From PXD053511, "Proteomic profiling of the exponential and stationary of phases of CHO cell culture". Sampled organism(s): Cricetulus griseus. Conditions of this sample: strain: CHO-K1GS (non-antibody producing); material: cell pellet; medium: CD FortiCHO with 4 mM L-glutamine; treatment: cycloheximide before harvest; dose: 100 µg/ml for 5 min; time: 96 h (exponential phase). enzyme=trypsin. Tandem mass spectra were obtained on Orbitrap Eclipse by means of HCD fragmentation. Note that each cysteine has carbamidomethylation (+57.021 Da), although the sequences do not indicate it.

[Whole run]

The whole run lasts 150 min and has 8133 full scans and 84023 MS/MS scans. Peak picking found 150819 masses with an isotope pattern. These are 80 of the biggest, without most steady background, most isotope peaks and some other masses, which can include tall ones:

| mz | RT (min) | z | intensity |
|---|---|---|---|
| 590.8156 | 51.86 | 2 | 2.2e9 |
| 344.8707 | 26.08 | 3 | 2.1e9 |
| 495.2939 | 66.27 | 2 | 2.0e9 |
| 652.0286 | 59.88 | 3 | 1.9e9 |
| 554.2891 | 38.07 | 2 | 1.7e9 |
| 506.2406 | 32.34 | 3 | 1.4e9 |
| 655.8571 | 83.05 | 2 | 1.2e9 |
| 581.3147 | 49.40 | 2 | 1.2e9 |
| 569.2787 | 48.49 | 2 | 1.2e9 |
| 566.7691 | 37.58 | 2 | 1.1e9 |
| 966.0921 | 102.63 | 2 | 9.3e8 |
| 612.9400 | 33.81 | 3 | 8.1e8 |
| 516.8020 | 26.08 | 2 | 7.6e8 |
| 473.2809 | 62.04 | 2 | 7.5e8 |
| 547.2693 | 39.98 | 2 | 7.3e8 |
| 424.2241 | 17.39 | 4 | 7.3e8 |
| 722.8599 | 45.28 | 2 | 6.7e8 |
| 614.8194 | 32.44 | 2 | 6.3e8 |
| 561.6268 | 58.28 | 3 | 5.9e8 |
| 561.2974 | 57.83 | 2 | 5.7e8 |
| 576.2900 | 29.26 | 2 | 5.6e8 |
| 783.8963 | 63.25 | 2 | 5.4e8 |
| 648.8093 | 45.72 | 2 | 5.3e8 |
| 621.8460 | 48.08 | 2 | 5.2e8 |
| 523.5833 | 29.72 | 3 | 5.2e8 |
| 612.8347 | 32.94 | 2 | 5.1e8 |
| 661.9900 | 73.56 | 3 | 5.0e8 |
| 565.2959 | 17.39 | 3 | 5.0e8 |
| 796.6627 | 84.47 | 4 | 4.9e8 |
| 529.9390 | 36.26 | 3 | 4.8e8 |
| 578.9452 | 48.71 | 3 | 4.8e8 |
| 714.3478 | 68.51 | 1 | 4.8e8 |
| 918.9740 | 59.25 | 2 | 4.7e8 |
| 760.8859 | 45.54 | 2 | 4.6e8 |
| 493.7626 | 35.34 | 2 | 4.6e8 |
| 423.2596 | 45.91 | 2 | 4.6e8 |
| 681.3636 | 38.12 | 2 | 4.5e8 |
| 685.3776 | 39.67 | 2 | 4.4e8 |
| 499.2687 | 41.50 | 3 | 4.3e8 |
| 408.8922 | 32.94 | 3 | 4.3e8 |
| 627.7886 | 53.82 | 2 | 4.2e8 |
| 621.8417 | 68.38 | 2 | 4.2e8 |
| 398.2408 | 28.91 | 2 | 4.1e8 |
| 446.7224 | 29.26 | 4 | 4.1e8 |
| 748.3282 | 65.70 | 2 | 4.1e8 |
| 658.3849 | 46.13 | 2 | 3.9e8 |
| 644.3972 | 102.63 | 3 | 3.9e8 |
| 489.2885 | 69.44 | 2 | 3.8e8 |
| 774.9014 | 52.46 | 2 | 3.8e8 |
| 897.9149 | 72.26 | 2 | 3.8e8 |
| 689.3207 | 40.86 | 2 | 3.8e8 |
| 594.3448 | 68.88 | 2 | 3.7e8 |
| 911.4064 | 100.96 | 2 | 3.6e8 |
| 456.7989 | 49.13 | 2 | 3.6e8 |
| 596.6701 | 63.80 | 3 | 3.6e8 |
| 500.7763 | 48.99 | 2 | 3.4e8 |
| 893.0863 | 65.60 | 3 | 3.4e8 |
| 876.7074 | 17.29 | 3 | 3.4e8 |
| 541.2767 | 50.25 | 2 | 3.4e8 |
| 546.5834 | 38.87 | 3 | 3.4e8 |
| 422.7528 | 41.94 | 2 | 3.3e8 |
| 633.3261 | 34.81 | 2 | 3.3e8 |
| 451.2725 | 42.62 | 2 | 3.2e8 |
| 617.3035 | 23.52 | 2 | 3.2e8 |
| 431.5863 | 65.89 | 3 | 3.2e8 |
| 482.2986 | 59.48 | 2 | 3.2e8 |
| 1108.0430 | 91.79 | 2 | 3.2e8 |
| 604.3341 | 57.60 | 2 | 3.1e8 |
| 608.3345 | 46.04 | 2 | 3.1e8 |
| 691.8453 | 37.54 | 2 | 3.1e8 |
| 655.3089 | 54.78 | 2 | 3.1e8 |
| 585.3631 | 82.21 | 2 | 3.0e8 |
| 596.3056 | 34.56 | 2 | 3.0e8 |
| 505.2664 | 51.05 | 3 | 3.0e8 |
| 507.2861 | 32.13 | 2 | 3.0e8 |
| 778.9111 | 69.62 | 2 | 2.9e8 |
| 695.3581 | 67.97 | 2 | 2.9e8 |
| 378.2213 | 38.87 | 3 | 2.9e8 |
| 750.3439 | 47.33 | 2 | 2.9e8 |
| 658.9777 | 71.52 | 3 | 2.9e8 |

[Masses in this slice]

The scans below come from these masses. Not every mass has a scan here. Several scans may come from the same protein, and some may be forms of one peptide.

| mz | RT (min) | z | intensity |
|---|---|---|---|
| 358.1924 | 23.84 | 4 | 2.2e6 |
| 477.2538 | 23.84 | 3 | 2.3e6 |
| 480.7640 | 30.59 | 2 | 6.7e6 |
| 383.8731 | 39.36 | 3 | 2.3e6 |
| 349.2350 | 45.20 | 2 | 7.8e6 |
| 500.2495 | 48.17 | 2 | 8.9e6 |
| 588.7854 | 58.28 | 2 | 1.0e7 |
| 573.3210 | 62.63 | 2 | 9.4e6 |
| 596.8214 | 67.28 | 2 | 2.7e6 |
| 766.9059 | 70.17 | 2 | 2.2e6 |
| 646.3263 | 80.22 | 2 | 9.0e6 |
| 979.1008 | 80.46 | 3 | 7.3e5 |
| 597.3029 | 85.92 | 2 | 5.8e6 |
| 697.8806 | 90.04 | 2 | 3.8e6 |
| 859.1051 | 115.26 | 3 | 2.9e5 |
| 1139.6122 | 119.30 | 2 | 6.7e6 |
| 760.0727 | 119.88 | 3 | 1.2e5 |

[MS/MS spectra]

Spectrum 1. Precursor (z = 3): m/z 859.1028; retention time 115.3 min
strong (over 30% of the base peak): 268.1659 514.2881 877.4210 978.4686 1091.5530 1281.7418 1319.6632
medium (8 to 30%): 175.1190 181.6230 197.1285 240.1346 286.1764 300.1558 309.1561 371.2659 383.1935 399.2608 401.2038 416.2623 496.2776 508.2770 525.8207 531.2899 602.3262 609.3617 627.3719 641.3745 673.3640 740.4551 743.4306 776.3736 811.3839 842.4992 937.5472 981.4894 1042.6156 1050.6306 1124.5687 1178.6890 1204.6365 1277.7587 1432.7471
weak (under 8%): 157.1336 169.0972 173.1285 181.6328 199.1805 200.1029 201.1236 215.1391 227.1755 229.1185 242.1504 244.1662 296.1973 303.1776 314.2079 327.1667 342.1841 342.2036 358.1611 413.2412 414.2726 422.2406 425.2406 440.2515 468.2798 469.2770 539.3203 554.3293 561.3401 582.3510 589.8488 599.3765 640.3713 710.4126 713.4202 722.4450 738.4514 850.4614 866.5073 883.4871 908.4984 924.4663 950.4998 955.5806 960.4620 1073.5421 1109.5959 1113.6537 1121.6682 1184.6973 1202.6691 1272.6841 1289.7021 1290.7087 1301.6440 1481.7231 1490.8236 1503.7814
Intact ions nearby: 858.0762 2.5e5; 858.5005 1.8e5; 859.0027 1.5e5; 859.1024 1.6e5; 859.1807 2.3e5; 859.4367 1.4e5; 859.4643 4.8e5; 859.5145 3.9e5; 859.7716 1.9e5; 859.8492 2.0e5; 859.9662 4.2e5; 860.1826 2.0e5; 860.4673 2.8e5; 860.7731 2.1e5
Matched peaks:
- y4, 508.2770
- y7, 811.3839
- y8, 924.4663
- y9, 981.4894
- b3, 342.1841
- b8, 908.4984
- b10, 1124.5687
- b13, 1481.7231
Rank 1: MPIPELNLSELEDLGLSDTPTYK
Est. probability: 90%
Close rivals: none in contention
Protein: Protein AF1q (Mllt11, A0A9J7F7C3)

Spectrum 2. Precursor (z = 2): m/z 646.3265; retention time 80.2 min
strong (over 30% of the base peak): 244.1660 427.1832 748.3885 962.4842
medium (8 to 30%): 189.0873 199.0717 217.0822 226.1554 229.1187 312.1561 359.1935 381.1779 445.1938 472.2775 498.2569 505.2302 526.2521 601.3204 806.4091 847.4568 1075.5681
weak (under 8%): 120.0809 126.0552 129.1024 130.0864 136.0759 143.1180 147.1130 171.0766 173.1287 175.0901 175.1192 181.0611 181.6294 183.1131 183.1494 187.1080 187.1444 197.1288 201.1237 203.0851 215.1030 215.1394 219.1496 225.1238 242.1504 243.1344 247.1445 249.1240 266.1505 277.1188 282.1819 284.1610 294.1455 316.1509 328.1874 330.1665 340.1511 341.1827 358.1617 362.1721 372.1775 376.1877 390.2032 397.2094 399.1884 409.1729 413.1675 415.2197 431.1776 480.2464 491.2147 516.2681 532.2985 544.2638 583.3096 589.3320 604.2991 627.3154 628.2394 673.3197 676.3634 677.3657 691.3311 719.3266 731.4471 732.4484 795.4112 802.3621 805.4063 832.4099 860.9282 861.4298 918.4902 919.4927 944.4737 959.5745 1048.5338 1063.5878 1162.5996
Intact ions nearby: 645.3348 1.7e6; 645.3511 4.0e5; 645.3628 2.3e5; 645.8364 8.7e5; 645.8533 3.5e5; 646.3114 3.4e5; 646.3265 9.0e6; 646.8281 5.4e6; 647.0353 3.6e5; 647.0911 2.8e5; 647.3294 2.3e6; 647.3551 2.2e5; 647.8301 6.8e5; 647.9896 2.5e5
Matched peaks:
- y1, 147.1130
- y2, 244.1660
- y3, 359.1935
- y4, 472.2775
- y5, 601.3204
- y6, 748.3885
- y7, 847.4568
- y8, 962.4842
- y9, 1075.5681
- y10, 1162.5996
- b2, 217.0822
- b3, 330.1665
- b4, 445.1938
- b5, 544.2638
- b6, 691.3311
- y1-H2O, 129.1024
- y1-NH3, 130.0864
- y2-H2O, 226.1554
- y3-H2O, 341.1827
- y5-H2O, 583.3096
- y8-H2O, 944.4737
- b2-H2O, 199.0717
- b3-H2O, 312.1561
- b4-H2O, 427.1832
- b5-H2O, 526.2521
- b6-H2O, 673.3197
- b7-H2O, 802.3621
- a2, 189.0873
- a5, 516.2681
- internal SL-CO, 173.1287
- internal SL-H2O, 183.1131
- internal DV-CO, 187.1080
- internal SL, 201.1237
- internal DV, 215.1030
- internal EL-CO, 215.1394
- internal VF-CO, 219.1496
- internal EL-H2O, 225.1238
- internal LD, 229.1187
- internal EL, 243.1344
- internal VF, 247.1445
- internal FE-CO, 249.1240
- internal FE, 277.1188
- internal SLD, 316.1509
- internal LDV, 328.1874
- internal ELD-H2O, 340.1511
- internal ELD, 358.1617
- internal DVF, 362.1721
- internal VFE, 376.1877
- internal FEL, 390.2032
- internal SLDV, 415.2197
- internal DVFE, 491.2147
- internal FELD, 505.2302
- imm. F, 120.0809
Rank 1: ESLDVFELDPK
Est. probability: 99%
Close rivals: none in contention
Protein: Acid ceramidase (Asah1, A0A9J7EZ11)

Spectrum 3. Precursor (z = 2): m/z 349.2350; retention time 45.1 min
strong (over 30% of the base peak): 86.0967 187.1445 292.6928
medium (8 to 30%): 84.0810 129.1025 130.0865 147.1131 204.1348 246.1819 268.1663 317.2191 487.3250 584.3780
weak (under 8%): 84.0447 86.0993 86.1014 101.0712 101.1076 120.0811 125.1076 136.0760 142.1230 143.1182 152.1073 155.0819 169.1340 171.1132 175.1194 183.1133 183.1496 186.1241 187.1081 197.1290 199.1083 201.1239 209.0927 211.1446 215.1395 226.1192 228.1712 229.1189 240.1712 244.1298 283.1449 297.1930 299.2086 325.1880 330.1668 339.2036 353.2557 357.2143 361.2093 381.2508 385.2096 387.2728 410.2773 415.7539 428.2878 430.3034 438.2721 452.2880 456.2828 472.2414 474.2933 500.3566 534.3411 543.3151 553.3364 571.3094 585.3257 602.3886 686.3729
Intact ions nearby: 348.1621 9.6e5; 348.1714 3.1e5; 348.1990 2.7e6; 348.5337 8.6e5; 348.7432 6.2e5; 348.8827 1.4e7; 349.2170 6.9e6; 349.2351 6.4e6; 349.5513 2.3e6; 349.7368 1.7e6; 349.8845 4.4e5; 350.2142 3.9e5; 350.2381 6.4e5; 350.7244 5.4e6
Matched peaks:
- y1, 147.1131
- y2, 204.1348
- y3, 317.2191
- y4, 430.3034
- y5, 487.3250
- y6, 584.3780
- y6²⁺, 292.6928
- b2, 211.1446
- b3, 268.1663
- b4, 381.2508
- y1-H2O, 129.1025
- y1-NH3, 130.0865
- y2-H2O, 186.1241
- y2-NH3, 187.1081
- y3-H2O, 299.2086
- a2, 183.1496
- a3, 240.1712
- a4, 353.2557
- internal GL-CO, 143.1182
- internal PG, 155.0819
- internal GL, 171.1132
- internal PGLIG, 438.2721
- imm. K-NH3, 84.0810
- imm. L/I, 86.0967
- imm. K, 101.1076
Rank 1: LPGLIGK
Est. probability: 98%
Close rivals: none in contention
Protein: Acid ceramidase (Asah1, A0A9J7EZ11)

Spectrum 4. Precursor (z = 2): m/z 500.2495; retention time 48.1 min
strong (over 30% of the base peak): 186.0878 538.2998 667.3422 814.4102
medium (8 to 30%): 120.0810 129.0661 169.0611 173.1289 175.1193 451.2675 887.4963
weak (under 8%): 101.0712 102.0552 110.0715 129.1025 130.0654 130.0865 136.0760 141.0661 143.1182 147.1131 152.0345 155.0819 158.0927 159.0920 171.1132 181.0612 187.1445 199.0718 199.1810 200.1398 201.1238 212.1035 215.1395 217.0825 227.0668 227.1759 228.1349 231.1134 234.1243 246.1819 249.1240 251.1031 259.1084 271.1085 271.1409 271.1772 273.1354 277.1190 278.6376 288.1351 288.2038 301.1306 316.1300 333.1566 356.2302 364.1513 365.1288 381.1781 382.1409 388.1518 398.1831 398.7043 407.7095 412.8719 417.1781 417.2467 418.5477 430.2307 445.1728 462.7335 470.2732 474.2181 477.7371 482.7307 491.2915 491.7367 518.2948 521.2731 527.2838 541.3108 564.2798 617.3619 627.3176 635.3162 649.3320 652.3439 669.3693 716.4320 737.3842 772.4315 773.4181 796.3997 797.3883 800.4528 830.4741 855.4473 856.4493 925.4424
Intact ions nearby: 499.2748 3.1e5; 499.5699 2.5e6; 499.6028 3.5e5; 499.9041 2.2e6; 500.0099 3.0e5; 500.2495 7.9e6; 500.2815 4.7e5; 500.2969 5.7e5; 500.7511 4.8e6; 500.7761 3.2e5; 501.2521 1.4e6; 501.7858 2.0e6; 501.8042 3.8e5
Matched peaks:
- y1, 175.1193
- y2, 288.2038
- y3, 451.2675
- y4, 538.2998
- y5, 667.3422
- y6, 814.4102
- y6²⁺, 407.7095
- b2, 186.0878
- b3, 333.1566
- y2-NH3, 271.1772
- y4-NH3, 521.2731
- y5-H2O, 649.3320
- y6-H2O, 796.3997
- y6-NH3, 797.3883
- y6-H2O²⁺, 398.7043
- y7-NH3, 925.4424
- y7-H2O²⁺, 462.7335
- b2-NH3, 169.0611
- b3-NH3, 316.1300
- b4-NH3, 445.1728
- a2, 158.0927
- precursor-NH3²⁺, 491.7367
- internal ES-H2O, 199.0718
- internal ES, 217.0825
- internal FE-CO, 249.1240
- internal SY, 251.1031
- internal FE-H2O, 259.1084
- internal FE, 277.1190
- internal FES, 364.1513
- imm. Q, 101.0712
- imm. E, 102.0552
- imm. F, 120.0810
- imm. Y, 136.0760
Rank 1: GQFESYLR
Est. probability: 99%
Close rivals: none in contention
Protein: Acid ceramidase (Asah1, A0A9J7EZ11)
Further peaks fit a co-eluting peptide: EDPNWWQASHVK (3+, m/z 499.57): y1 147.1131, y2 246.1819, y4 470.2732, y5 541.3108, y6 669.3693, y7 855.4473

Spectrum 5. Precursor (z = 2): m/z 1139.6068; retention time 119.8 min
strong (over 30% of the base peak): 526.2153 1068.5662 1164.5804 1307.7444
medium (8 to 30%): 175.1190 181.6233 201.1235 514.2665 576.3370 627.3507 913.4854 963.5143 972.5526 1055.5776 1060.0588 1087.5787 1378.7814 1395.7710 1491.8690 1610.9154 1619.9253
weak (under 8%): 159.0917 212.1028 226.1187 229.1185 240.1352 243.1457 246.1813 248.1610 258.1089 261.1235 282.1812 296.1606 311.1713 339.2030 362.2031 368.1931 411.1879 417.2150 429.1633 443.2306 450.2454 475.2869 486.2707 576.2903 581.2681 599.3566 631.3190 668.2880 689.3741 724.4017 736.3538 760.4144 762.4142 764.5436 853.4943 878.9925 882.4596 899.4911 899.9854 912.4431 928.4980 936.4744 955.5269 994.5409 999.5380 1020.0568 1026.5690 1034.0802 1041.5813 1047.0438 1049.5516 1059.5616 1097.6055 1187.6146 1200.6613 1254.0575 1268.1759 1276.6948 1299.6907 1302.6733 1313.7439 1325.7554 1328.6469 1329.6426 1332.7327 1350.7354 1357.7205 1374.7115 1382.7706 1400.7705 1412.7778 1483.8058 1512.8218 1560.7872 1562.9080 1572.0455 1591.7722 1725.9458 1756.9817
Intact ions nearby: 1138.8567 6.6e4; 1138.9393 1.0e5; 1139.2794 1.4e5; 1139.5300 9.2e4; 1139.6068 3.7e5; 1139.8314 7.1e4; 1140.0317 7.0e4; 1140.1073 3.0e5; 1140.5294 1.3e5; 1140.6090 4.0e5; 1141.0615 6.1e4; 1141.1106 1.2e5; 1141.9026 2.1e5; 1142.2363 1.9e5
Matched peaks:
- y2, 248.1610
- y3, 362.2031
- y4, 475.2869
- y5, 576.3370
- y6, 762.4142
- y8, 972.5526
- y9, 1087.5787
- y10, 1200.6613
- y11, 1313.7439
- y12, 1400.7705
- y14, 1610.9154
- y15, 1725.9458
- y19²⁺, 1068.5662
- b3, 240.1352
- b7, 668.2880
- y8-NH3, 955.5269
- y12-H2O, 1382.7706
- y19-H2O²⁺, 1059.5616
- y19-NH3²⁺, 1060.0588
- internal PPT, 296.1606
- internal PPTD, 411.1879
- internal PTDD, 429.1633
- internal PPTDD, 526.2153
- imm. W, 159.0917
Rank 1: AAPPTDDPLSLLDPLWTLNKT
Est. probability: 99%
Close rivals: none in contention
Protein: Tyrosine-protein phosphatase non-receptor type 23 (Ptpn23, A0A8C2MAH0)

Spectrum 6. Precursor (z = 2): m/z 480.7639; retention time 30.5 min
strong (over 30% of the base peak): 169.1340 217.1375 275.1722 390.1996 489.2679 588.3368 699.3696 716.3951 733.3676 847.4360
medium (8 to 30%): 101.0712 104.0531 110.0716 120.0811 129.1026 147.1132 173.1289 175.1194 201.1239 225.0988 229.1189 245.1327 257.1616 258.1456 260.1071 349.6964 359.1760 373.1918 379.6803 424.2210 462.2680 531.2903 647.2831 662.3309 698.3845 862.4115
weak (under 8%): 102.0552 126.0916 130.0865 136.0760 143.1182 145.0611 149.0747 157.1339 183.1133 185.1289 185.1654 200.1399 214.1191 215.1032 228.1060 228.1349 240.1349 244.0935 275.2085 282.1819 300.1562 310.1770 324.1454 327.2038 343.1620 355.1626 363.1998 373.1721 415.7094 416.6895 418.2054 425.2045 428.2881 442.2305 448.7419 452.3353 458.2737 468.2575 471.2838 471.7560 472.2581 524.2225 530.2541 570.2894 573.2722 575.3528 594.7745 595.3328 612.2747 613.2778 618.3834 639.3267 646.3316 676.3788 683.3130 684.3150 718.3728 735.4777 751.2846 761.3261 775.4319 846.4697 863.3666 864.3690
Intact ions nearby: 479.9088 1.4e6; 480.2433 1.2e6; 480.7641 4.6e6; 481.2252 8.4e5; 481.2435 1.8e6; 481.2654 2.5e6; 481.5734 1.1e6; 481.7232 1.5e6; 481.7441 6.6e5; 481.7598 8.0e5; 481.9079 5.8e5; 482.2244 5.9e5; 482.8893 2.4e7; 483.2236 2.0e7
Matched peaks:
- y1, 147.1132
- y2, 275.1722
- y3, 390.1996
- y4, 489.2679
- y5, 588.3368
- y6, 716.3951
- y7, 847.4360
- y7²⁺, 424.2210
- b2, 245.1327
- b3, 373.1918
- b4, 472.2581
- y1-H2O, 129.1026
- y1-NH3, 130.0865
- y2-H2O, 257.1616
- y2-NH3, 258.1456
- y3-NH3, 373.1721
- y6-H2O, 698.3845
- y6-NH3, 699.3696
- y6-H2O²⁺, 349.6964
- y7-NH3²⁺, 415.7094
- a2, 217.1375
- precursor-H2O²⁺, 471.7560
- internal QV-CO, 200.1399
- internal VD, 215.1032
- internal QV, 228.1349
- internal DQ, 244.0935
- internal MQ, 260.1071
- internal QVV, 327.2038
- internal VDQ, 343.1620
- internal MQV, 359.1760
- internal QVVD, 442.2305
- imm. Q, 101.0712
- imm. M, 104.0531
Rank 1: IMQVVDQK
Est. probability: 99%
Close rivals: none in contention
Protein: Acid ceramidase (Asah1, A0A9J7EZ11)

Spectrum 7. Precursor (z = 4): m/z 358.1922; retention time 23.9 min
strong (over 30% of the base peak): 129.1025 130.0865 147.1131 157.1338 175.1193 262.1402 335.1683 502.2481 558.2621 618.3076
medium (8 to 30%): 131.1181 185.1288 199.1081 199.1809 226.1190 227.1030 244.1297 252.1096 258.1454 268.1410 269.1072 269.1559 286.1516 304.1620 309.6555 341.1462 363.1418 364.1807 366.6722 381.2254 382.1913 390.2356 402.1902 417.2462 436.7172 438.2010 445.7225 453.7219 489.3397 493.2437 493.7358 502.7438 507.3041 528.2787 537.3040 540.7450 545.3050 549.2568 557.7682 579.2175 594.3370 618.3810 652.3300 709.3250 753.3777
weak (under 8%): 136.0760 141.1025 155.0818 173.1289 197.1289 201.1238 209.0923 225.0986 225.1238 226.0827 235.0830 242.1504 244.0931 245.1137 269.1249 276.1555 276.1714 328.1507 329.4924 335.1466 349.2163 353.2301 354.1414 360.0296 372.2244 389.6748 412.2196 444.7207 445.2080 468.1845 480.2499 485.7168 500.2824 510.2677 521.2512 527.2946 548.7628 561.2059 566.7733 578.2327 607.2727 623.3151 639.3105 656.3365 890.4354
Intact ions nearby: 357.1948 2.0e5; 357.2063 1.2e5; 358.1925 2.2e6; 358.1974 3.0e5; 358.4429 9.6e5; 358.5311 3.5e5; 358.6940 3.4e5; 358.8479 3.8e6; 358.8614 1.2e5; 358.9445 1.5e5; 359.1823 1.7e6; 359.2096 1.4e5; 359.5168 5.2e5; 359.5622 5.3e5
Matched peaks:
- y1, 147.1131
- y2, 262.1402
- y3, 390.2356
- y4, 537.3040
- y4²⁺, 269.1559
- y5, 652.3300
- y6, 753.3777
- y7, 890.4354
- y7²⁺, 445.7225
- y8²⁺, 502.7438
- y9²⁺, 566.7733
- y10²⁺, 623.3151
- b2, 185.1288
- y1-H2O, 129.1025
- y1-NH3, 130.0865
- y2-H2O, 244.1297
- y2-NH3, 245.1137
- y3-H2O, 372.2244
- y7-H2O²⁺, 436.7172
- y8-H2O²⁺, 493.7358
- y9-H2O²⁺, 557.7682
- y9-NH3²⁺, 558.2621
- a2, 157.1338
- internal HTD, 354.1414
- internal NHTD, 468.1845
Rank 1: AILQNHTDFKDK
Est. probability: 99%
Close rivals: none in contention
Protein: Histone-arginine methyltransferase CARM1 (Carm1, A0A8C2MYC8)

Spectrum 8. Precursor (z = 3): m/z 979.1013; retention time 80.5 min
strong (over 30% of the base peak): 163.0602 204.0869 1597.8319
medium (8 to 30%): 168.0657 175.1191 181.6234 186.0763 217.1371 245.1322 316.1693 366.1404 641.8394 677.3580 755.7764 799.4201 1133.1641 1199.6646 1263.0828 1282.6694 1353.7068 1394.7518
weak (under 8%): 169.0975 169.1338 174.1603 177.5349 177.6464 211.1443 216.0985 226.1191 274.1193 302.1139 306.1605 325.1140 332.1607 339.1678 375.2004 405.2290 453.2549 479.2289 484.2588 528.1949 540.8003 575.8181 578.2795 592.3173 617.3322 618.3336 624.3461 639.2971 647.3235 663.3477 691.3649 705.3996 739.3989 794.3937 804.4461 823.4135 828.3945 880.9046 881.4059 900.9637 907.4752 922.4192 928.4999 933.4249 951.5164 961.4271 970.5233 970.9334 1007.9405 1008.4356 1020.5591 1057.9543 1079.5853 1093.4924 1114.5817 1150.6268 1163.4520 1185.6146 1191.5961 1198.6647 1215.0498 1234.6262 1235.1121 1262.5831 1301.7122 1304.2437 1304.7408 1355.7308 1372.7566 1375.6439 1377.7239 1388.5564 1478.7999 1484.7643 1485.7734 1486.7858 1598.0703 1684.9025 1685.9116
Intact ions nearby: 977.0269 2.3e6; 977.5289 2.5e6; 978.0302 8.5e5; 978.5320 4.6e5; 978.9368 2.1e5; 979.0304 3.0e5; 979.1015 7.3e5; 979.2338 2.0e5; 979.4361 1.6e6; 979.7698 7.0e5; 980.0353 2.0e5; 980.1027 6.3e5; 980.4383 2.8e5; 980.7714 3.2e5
Matched peaks:
- y4, 375.2004
- y10, 1079.5853
- y11, 1150.6268
- y11²⁺, 575.8181
- b2, 245.1322
- b3, 316.1693
- b5, 484.2588
- b6, 647.3235
- b7, 794.3937
- b8, 907.4752
- b9, 1020.5591
- a2, 217.1371
- HexNAc-2H2O, 168.0657
- HexNAc-H2O, 186.0763
- HexNAc, 204.0869
- HexHexNAc, 366.1404
- Hex2HexNAc, 528.1949
- Y1²⁺, 799.4201
- Y2²⁺, 900.9637
- Y0, 1394.7518
- Y1, 1597.8319
- internal AP, 169.0975
- internal PAY, 332.1607
- internal PAYF, 479.2289
- internal PAYFI, 592.3173
- internal PAYFIL, 705.3996
Rank 1: LMAPAYFILGGN[Glycan:HexNAc2Hex7]K
Est. probability: 90%
Close rivals: none in contention
Protein: Acid ceramidase (Asah1, A0A9J7EZ11)

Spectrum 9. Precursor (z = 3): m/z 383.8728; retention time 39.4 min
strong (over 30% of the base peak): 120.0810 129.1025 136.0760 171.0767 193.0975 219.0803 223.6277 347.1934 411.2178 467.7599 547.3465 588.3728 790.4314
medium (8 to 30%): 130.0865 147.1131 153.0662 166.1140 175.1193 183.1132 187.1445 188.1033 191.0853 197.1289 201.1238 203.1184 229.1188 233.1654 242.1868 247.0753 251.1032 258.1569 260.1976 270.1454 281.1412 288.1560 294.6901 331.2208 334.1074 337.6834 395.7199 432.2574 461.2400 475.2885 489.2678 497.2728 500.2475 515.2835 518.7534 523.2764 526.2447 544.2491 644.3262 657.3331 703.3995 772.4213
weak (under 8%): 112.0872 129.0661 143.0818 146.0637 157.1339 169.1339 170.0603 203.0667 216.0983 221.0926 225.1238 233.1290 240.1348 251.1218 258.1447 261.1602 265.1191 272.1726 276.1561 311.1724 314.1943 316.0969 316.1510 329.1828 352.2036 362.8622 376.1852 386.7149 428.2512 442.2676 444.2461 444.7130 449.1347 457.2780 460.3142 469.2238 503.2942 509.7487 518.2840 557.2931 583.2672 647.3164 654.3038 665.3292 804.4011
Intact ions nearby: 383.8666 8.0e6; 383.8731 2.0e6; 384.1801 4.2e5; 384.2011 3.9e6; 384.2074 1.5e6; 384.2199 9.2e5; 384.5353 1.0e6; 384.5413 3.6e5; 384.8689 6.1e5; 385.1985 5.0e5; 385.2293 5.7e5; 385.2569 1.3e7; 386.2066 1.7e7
Matched peaks:
- y1, 175.1193
- y2, 331.2208
- y2²⁺, 166.1140
- y3²⁺, 223.6277
- y4²⁺, 281.1412
- y5²⁺, 337.6834
- y6²⁺, 411.2178
- y7²⁺, 467.7599
- y8²⁺, 518.2840
- b2, 216.0983
- b3, 329.1828
- y2-NH3, 314.1943
- y4-NH3, 544.2491
- y5-NH3, 657.3331
- y6-NH3, 804.4011
- b3-H2O, 311.1724
- a2, 188.1033
- internal FLD, 376.1852
- internal LDDR, 500.2475
- imm. R-NH3, 112.0872
- imm. F, 120.0810
Rank 1: NTLFLDDRR
Est. probability: 99%
Close rivals: none in contention
Protein: Acid ceramidase (Asah1, A0A9J7EZ11)
Further peaks fit a co-eluting peptide: LDMSDLKAEK (3+, m/z 383.87): y1 147.1131, b2 229.1188, y2 276.1561, y3 347.1934, y4 475.2885, y5 588.3728, y6 703.3995, y7 790.4314

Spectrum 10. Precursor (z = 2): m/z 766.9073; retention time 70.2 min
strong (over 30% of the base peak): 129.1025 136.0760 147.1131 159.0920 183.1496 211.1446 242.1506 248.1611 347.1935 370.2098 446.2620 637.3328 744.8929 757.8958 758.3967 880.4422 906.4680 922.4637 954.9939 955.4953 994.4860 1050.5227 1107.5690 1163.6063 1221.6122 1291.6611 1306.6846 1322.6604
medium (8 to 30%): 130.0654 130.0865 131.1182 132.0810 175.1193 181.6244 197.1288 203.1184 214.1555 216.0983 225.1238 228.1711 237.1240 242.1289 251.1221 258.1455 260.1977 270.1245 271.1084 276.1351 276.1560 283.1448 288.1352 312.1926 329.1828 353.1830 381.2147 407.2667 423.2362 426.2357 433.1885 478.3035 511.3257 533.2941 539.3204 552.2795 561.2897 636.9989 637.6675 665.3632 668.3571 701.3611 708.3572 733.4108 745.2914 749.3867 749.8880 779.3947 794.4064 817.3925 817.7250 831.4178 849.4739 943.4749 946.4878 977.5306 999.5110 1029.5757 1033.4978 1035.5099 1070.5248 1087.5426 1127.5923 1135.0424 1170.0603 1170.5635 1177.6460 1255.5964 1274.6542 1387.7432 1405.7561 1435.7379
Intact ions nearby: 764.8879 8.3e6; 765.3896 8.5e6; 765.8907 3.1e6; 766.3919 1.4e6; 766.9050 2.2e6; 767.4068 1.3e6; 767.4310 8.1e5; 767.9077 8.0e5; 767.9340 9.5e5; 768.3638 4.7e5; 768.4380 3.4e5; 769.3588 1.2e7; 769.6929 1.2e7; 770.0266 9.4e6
Matched peaks:
- y1, 175.1193
- y3, 423.2362
- y4, 552.2795
- y5, 665.3632
- y6, 794.4064
- y7, 922.4637
- y8, 1050.5227
- y9, 1163.6063
- y10, 1291.6611
- b2, 242.1506
- b3, 370.2098
- y8-NH3, 1033.4978
- y10-H2O²⁺, 637.3328
- y11-H2O²⁺, 701.3611
- b2-NH3, 225.1238
- b3-NH3, 353.1830
- a2, 214.1555
- precursor-NH3²⁺, 758.3967
Rank 1: LQQLQQELETFR
Est. probability: 99%
Close rivals: none in contention
Protein: Tyrosine-protein phosphatase non-receptor type 23 (Ptpn23, A0A8C2MAH0)

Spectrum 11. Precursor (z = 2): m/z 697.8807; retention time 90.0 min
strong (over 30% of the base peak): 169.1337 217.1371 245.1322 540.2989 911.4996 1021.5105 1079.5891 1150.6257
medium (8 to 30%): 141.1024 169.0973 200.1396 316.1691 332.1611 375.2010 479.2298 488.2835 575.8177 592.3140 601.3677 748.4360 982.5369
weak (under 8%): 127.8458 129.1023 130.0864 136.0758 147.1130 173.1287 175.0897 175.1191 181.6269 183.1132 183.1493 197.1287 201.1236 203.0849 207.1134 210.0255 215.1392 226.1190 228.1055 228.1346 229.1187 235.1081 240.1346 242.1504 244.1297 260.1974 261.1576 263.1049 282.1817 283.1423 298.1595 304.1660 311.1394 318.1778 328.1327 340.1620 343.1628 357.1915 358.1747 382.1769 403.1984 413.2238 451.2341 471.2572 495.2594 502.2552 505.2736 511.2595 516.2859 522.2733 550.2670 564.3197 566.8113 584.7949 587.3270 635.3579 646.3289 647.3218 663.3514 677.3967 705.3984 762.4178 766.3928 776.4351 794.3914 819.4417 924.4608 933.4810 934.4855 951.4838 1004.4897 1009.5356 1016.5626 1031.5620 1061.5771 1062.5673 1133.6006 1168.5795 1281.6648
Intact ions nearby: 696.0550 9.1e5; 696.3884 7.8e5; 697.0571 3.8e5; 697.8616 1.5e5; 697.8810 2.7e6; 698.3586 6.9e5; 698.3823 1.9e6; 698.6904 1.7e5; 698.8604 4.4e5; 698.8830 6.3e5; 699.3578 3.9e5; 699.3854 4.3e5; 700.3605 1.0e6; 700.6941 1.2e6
Matched peaks:
- y1, 147.1130
- y2, 261.1576
- y3, 318.1778
- y4, 375.2010
- y5, 488.2835
- y6, 601.3677
- y7, 748.4360
- y8, 911.4996
- y9, 982.5369
- y10, 1079.5891
- y10²⁺, 540.2989
- y11, 1150.6257
- y11²⁺, 575.8177
- y12, 1281.6648
- b2, 245.1322
- b3, 316.1691
- b4, 413.2238
- b6, 647.3218
- b7, 794.3914
- y1-H2O, 129.1023
- y1-NH3, 130.0864
- y2-NH3, 244.1297
- y4-H2O, 357.1915
- y4-NH3, 358.1747
- y5-NH3, 471.2572
- y10-NH3, 1062.5673
- y11-NH3, 1133.6006
- b3-H2O, 298.1595
- a2, 217.1371
- internal AP-CO, 141.1024
- internal AP, 169.0973
- internal MA-CO, 175.0897
- internal MA, 203.0849
- internal AY-CO, 207.1134
- internal AY, 235.1081
- internal APA, 240.1346
- internal YF-CO, 283.1423
- internal YF, 311.1394
- internal PAY, 332.1611
- internal AYF, 382.1769
- internal APAY, 403.1984
- internal PAYF, 479.2298
- internal AYFI, 495.2594
- internal PAYFI, 592.3140
- internal PAYFIL, 705.3984
- imm. Y, 136.0758
Rank 1: LMAPAYFILGGNK
Est. probability: 99%
Close rivals: none in contention
Protein: Acid ceramidase (Asah1, A0A9J7EZ11)
Further peaks fit a co-eluting peptide: NLFPGTWYLER (2+, m/z 698.36): y1 175.1191, b2 228.1346, y5 766.3928, y7 924.4608, y8 1021.5105, y9 1168.5795

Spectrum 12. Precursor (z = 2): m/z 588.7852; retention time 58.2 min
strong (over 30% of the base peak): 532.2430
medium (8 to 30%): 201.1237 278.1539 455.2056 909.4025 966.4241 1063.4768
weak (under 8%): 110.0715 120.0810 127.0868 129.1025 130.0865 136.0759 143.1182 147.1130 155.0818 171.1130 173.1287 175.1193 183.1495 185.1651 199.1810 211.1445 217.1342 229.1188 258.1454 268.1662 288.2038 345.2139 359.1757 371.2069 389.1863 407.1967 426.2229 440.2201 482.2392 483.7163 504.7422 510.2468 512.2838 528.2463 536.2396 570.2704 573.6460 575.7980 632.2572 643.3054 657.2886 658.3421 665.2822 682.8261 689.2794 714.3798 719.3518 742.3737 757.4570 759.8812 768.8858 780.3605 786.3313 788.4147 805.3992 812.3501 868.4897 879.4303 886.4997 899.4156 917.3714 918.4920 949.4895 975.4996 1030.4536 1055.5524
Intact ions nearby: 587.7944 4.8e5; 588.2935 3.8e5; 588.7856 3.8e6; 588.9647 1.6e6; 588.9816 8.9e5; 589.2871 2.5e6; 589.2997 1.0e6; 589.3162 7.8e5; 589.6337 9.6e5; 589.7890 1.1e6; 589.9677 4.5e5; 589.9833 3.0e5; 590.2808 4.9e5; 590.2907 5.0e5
Matched peaks:
- y1, 147.1130
- y2, 278.1539
- y3, 407.1967
- y4, 536.2396
- y5, 665.2822
- y6, 812.3501
- y7, 909.4025
- y7²⁺, 455.2056
- y8, 966.4241
- y8²⁺, 483.7163
- y9, 1063.4768
- y9²⁺, 532.2430
- b2, 211.1445
- b3, 268.1662
- b5, 512.2838
- b8, 899.4156
- b9, 1030.4536
- y1-H2O, 129.1025
- y1-NH3, 130.0865
- y3-H2O, 389.1863
- a2, 183.1495
- internal PG-CO, 127.0868
- internal PG, 155.0818
- internal PGPFE, 528.2463
- internal PFEEE, 632.2572
- internal PGPFEE, 657.2886
- imm. F, 120.0810
Rank 1: IPGPFEEEMK
Est. probability: 99%
Close rivals: none in contention
Protein: Acid ceramidase (Asah1, A0A9J7EZ11)

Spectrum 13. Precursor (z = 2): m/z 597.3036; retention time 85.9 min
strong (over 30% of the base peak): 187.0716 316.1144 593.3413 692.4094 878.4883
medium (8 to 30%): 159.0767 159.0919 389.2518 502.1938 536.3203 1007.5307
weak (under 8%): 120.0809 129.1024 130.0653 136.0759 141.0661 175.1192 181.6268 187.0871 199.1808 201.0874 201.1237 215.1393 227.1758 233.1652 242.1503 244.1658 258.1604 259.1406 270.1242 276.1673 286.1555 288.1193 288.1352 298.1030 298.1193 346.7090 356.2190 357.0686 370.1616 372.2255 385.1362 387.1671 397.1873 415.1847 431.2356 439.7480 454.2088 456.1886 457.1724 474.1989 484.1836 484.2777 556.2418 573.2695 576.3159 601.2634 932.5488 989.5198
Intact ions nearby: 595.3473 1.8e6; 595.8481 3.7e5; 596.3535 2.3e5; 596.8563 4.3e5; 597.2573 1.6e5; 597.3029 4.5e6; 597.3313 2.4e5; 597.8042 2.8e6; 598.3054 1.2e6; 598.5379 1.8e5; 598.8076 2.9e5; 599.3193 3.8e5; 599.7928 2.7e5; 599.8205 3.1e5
Matched peaks:
- y1, 175.1192
- y2, 276.1673
- y3, 389.2518
- y4, 536.3203
- y5, 593.3413
- y6, 692.4094
- y6²⁺, 346.7090
- y7, 878.4883
- y7²⁺, 439.7480
- y8, 1007.5307
- b2, 187.0716
- b3, 316.1144
- b4, 502.1938
- b5, 601.2634
- y2-NH3, 259.1406
- y3-NH3, 372.2255
- y5-NH3, 576.3159
- y7-NH3²⁺, 431.2356
- y8-H2O, 989.5198
- b3-H2O, 298.1030
- b4-H2O, 484.1836
- a2, 159.0767
- a3, 288.1193
- a4, 474.1989
- a5, 573.2695
- internal AE, 201.0874
- internal IT, 215.1393
- internal WV-CO, 258.1604
- internal WV, 286.1555
- internal AEW, 387.1671
- imm. F, 120.0809
- imm. W, 159.0919
Rank 1: DAEWVGFITR
Est. probability: 99%
Close rivals: none in contention
Protein: Acid ceramidase (Asah1, A0A9J7EZ11)

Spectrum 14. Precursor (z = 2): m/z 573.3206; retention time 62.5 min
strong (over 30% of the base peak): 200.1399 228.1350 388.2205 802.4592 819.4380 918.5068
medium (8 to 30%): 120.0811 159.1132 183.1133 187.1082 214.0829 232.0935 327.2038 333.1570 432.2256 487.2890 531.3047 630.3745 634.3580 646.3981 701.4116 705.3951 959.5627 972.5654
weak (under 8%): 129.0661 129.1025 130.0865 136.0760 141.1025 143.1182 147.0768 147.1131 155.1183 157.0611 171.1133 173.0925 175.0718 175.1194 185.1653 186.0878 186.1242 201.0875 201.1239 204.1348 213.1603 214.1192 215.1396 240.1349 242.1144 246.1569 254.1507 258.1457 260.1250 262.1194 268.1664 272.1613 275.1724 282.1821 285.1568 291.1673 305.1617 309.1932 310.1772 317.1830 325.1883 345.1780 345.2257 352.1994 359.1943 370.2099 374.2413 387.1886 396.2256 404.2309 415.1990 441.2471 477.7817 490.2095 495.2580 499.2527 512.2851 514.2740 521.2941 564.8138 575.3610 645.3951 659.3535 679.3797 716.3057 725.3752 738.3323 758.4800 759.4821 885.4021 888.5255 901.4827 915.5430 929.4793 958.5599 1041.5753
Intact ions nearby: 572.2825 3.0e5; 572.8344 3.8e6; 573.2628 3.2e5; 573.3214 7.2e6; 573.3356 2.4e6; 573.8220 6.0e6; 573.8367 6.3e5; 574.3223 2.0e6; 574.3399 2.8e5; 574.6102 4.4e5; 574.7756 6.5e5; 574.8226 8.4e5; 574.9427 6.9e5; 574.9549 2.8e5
Matched peaks:
- y1, 147.1131
- y2, 204.1348
- y3, 291.1673
- y4, 388.2205
- y5, 487.2890
- y6, 634.3580
- y7, 705.3951
- y8, 819.4380
- y9, 918.5068
- b2, 228.1350
- b3, 327.2038
- b4, 441.2471
- b5, 512.2851
- b6, 659.3535
- y1-H2O, 129.1025
- y1-NH3, 130.0865
- y2-H2O, 186.1242
- y2-NH3, 187.1082
- y4-H2O, 370.2099
- y9-NH3, 901.4827
- b3-H2O, 309.1932
- b3-NH3, 310.1772
- b5-NH3, 495.2580
- a2, 200.1399
- precursor-NH3²⁺, 564.8138
- internal LV-CO, 185.1653
- internal NA, 186.0878
- internal LV, 213.1603
- internal VN, 214.1192
- internal PSG, 242.1144
- internal VNA, 285.1568
- internal NAF, 333.1570
- internal VNAF, 432.2256
- imm. F, 120.0811
Rank 1: NLVNAFVPSGK
Est. probability: 99%
Close rivals: none in contention
Protein: Acid ceramidase (Asah1, A0A9J7EZ11)
Further peaks fit a co-eluting peptide: SSGLTAVWVAR (2+, m/z 573.82): b2 175.0718, y1 175.1194, b3 232.0935, y2 246.1569, b4 345.1780, y3 345.2257, y4 531.3047, y5 630.3745, y6 701.4116, y7 802.4592, y8 915.5430, y9 972.5654

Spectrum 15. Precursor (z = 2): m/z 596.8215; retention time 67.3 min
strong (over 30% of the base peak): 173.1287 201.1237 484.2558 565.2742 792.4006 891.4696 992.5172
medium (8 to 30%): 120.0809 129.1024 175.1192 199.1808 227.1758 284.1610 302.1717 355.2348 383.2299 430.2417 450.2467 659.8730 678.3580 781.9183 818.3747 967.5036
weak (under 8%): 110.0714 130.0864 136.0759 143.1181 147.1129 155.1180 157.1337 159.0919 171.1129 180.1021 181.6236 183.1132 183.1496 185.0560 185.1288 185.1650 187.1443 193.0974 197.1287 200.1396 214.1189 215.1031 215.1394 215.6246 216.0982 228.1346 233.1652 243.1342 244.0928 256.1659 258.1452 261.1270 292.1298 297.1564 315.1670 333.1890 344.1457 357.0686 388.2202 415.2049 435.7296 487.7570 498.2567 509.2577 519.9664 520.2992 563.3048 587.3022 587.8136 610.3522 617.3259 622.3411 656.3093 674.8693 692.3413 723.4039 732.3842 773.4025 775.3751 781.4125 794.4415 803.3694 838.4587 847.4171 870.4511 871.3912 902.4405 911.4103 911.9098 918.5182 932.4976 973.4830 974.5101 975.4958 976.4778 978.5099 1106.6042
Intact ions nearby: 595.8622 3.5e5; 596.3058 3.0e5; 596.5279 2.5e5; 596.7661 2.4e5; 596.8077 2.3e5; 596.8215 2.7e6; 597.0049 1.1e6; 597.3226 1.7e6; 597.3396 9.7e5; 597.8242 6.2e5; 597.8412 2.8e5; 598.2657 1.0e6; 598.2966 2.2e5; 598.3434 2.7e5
Matched peaks:
- y1, 175.1192
- y3, 450.2467
- y4, 565.2742
- y5, 678.3580
- y6, 792.4006
- y7, 891.4696
- y8, 992.5172
- b2, 201.1237
- b3, 302.1717
- y6-NH3, 775.3751
- y8-H2O, 974.5101
- y8-NH3, 975.4958
- y8-H2O²⁺, 487.7570
- b2-H2O, 183.1132
- b3-H2O, 284.1610
- b4-H2O, 383.2299
- b5-NH3, 498.2567
- b6-H2O, 610.3522
- a2, 173.1287
- precursor-H2O²⁺, 587.8136
- internal LT-CO, 187.1443
- internal LT-H2O, 197.1287
- internal NL-CO, 200.1396
- internal VN, 214.1189
- internal LT, 215.1394
- internal NL, 228.1346
- internal TVN-H2O, 297.1564
- internal TVN, 315.1670
- imm. F, 120.0809
Rank 1: SLTVNLDFQR
Est. probability: 99%
Close rivals: none in contention
Protein: Acid ceramidase (Asah1, A0A9J7EZ11)

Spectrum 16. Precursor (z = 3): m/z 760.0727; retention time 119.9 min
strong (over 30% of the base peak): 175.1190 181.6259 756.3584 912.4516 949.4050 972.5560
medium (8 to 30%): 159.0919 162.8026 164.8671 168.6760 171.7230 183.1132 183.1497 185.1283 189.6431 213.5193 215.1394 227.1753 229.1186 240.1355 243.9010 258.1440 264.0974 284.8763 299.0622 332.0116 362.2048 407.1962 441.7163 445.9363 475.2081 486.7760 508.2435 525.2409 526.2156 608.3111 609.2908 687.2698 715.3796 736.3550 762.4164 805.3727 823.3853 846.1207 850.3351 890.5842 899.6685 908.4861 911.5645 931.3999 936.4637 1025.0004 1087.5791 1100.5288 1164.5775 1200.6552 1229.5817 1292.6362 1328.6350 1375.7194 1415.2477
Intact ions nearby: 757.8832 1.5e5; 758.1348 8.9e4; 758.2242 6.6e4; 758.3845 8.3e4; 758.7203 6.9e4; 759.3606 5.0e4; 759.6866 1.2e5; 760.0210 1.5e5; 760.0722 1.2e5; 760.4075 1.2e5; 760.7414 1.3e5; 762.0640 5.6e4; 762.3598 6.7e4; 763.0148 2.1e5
The same neutral mass as scan 5, in a different charge state and at about the same time. Recurring here: scan 5's b3, y3, y6, y8, y9 and y10.
Matched peaks:
- y3, 362.2048
- y6, 762.4164
- y8, 972.5560
- y8²⁺, 486.7760
- y9, 1087.5791
- y10, 1200.6552
- b3, 240.1355
- imm. W, 159.0919
Rank 1: AAPPTDDPLSLLDPLWTLNKT
Est. probability: 90%
Close rivals: none in contention
Protein: Tyrosine-protein phosphatase non-receptor type 23 (Ptpn23, A0A8C2MAH0)

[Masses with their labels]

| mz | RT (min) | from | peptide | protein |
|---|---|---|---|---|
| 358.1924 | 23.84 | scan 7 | AILQNHTDFKDK | Carm1 |
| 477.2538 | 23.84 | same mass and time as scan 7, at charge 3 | AILQNHTDFKDK | Carm1 |
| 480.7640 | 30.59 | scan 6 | IMQVVDQK | Asah1 |
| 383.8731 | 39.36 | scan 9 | NTLFLDDRR | Asah1 |
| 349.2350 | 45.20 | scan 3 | LPGLIGK | Asah1 |
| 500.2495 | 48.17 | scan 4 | GQFESYLR | Asah1 |
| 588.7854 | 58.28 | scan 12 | IPGPFEEEMK | Asah1 |
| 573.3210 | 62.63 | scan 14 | NLVNAFVPSGK | Asah1 |
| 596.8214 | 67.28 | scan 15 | SLTVNLDFQR | Asah1 |
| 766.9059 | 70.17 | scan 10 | LQQLQQELETFR | Ptpn23 |
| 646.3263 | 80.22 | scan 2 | ESLDVFELDPK | Asah1 |
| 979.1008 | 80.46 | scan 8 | LMAPAYFILGGN[Glycan:HexNAc2Hex7]K | Asah1 |
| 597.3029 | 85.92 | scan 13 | DAEWVGFITR | Asah1 |
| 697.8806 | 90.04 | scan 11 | LMAPAYFILGGNK | Asah1 |
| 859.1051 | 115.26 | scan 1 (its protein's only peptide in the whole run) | MPIPELNLSELEDLGLSDTPTYK | Mllt11 (rests on one peptide) |
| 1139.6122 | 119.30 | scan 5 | AAPPTDDPLSLLDPLWTLNKT | Ptpn23 |
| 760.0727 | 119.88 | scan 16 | AAPPTDDPLSLLDPLWTLNKT | Ptpn23 |

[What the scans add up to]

- Scans 2, 3, 4, 6, 8, 9, 11, 12, 13, 14 and 15: 10 peptides of Acid ceramidase (Asah1, A0A9J7EZ11). These scans cover residues 137-172, 239-248, 300-309, 330-342, 355-365, 381-389 and 434-441 of its 450 residues.
- Scans 5, 10 and 16: 2 peptides of Tyrosine-protein phosphatase non-receptor type 23 (Ptpn23, A0A8C2MAH0). These scans cover residues 1243-1254 and 1689-1709 of its 1709 residues.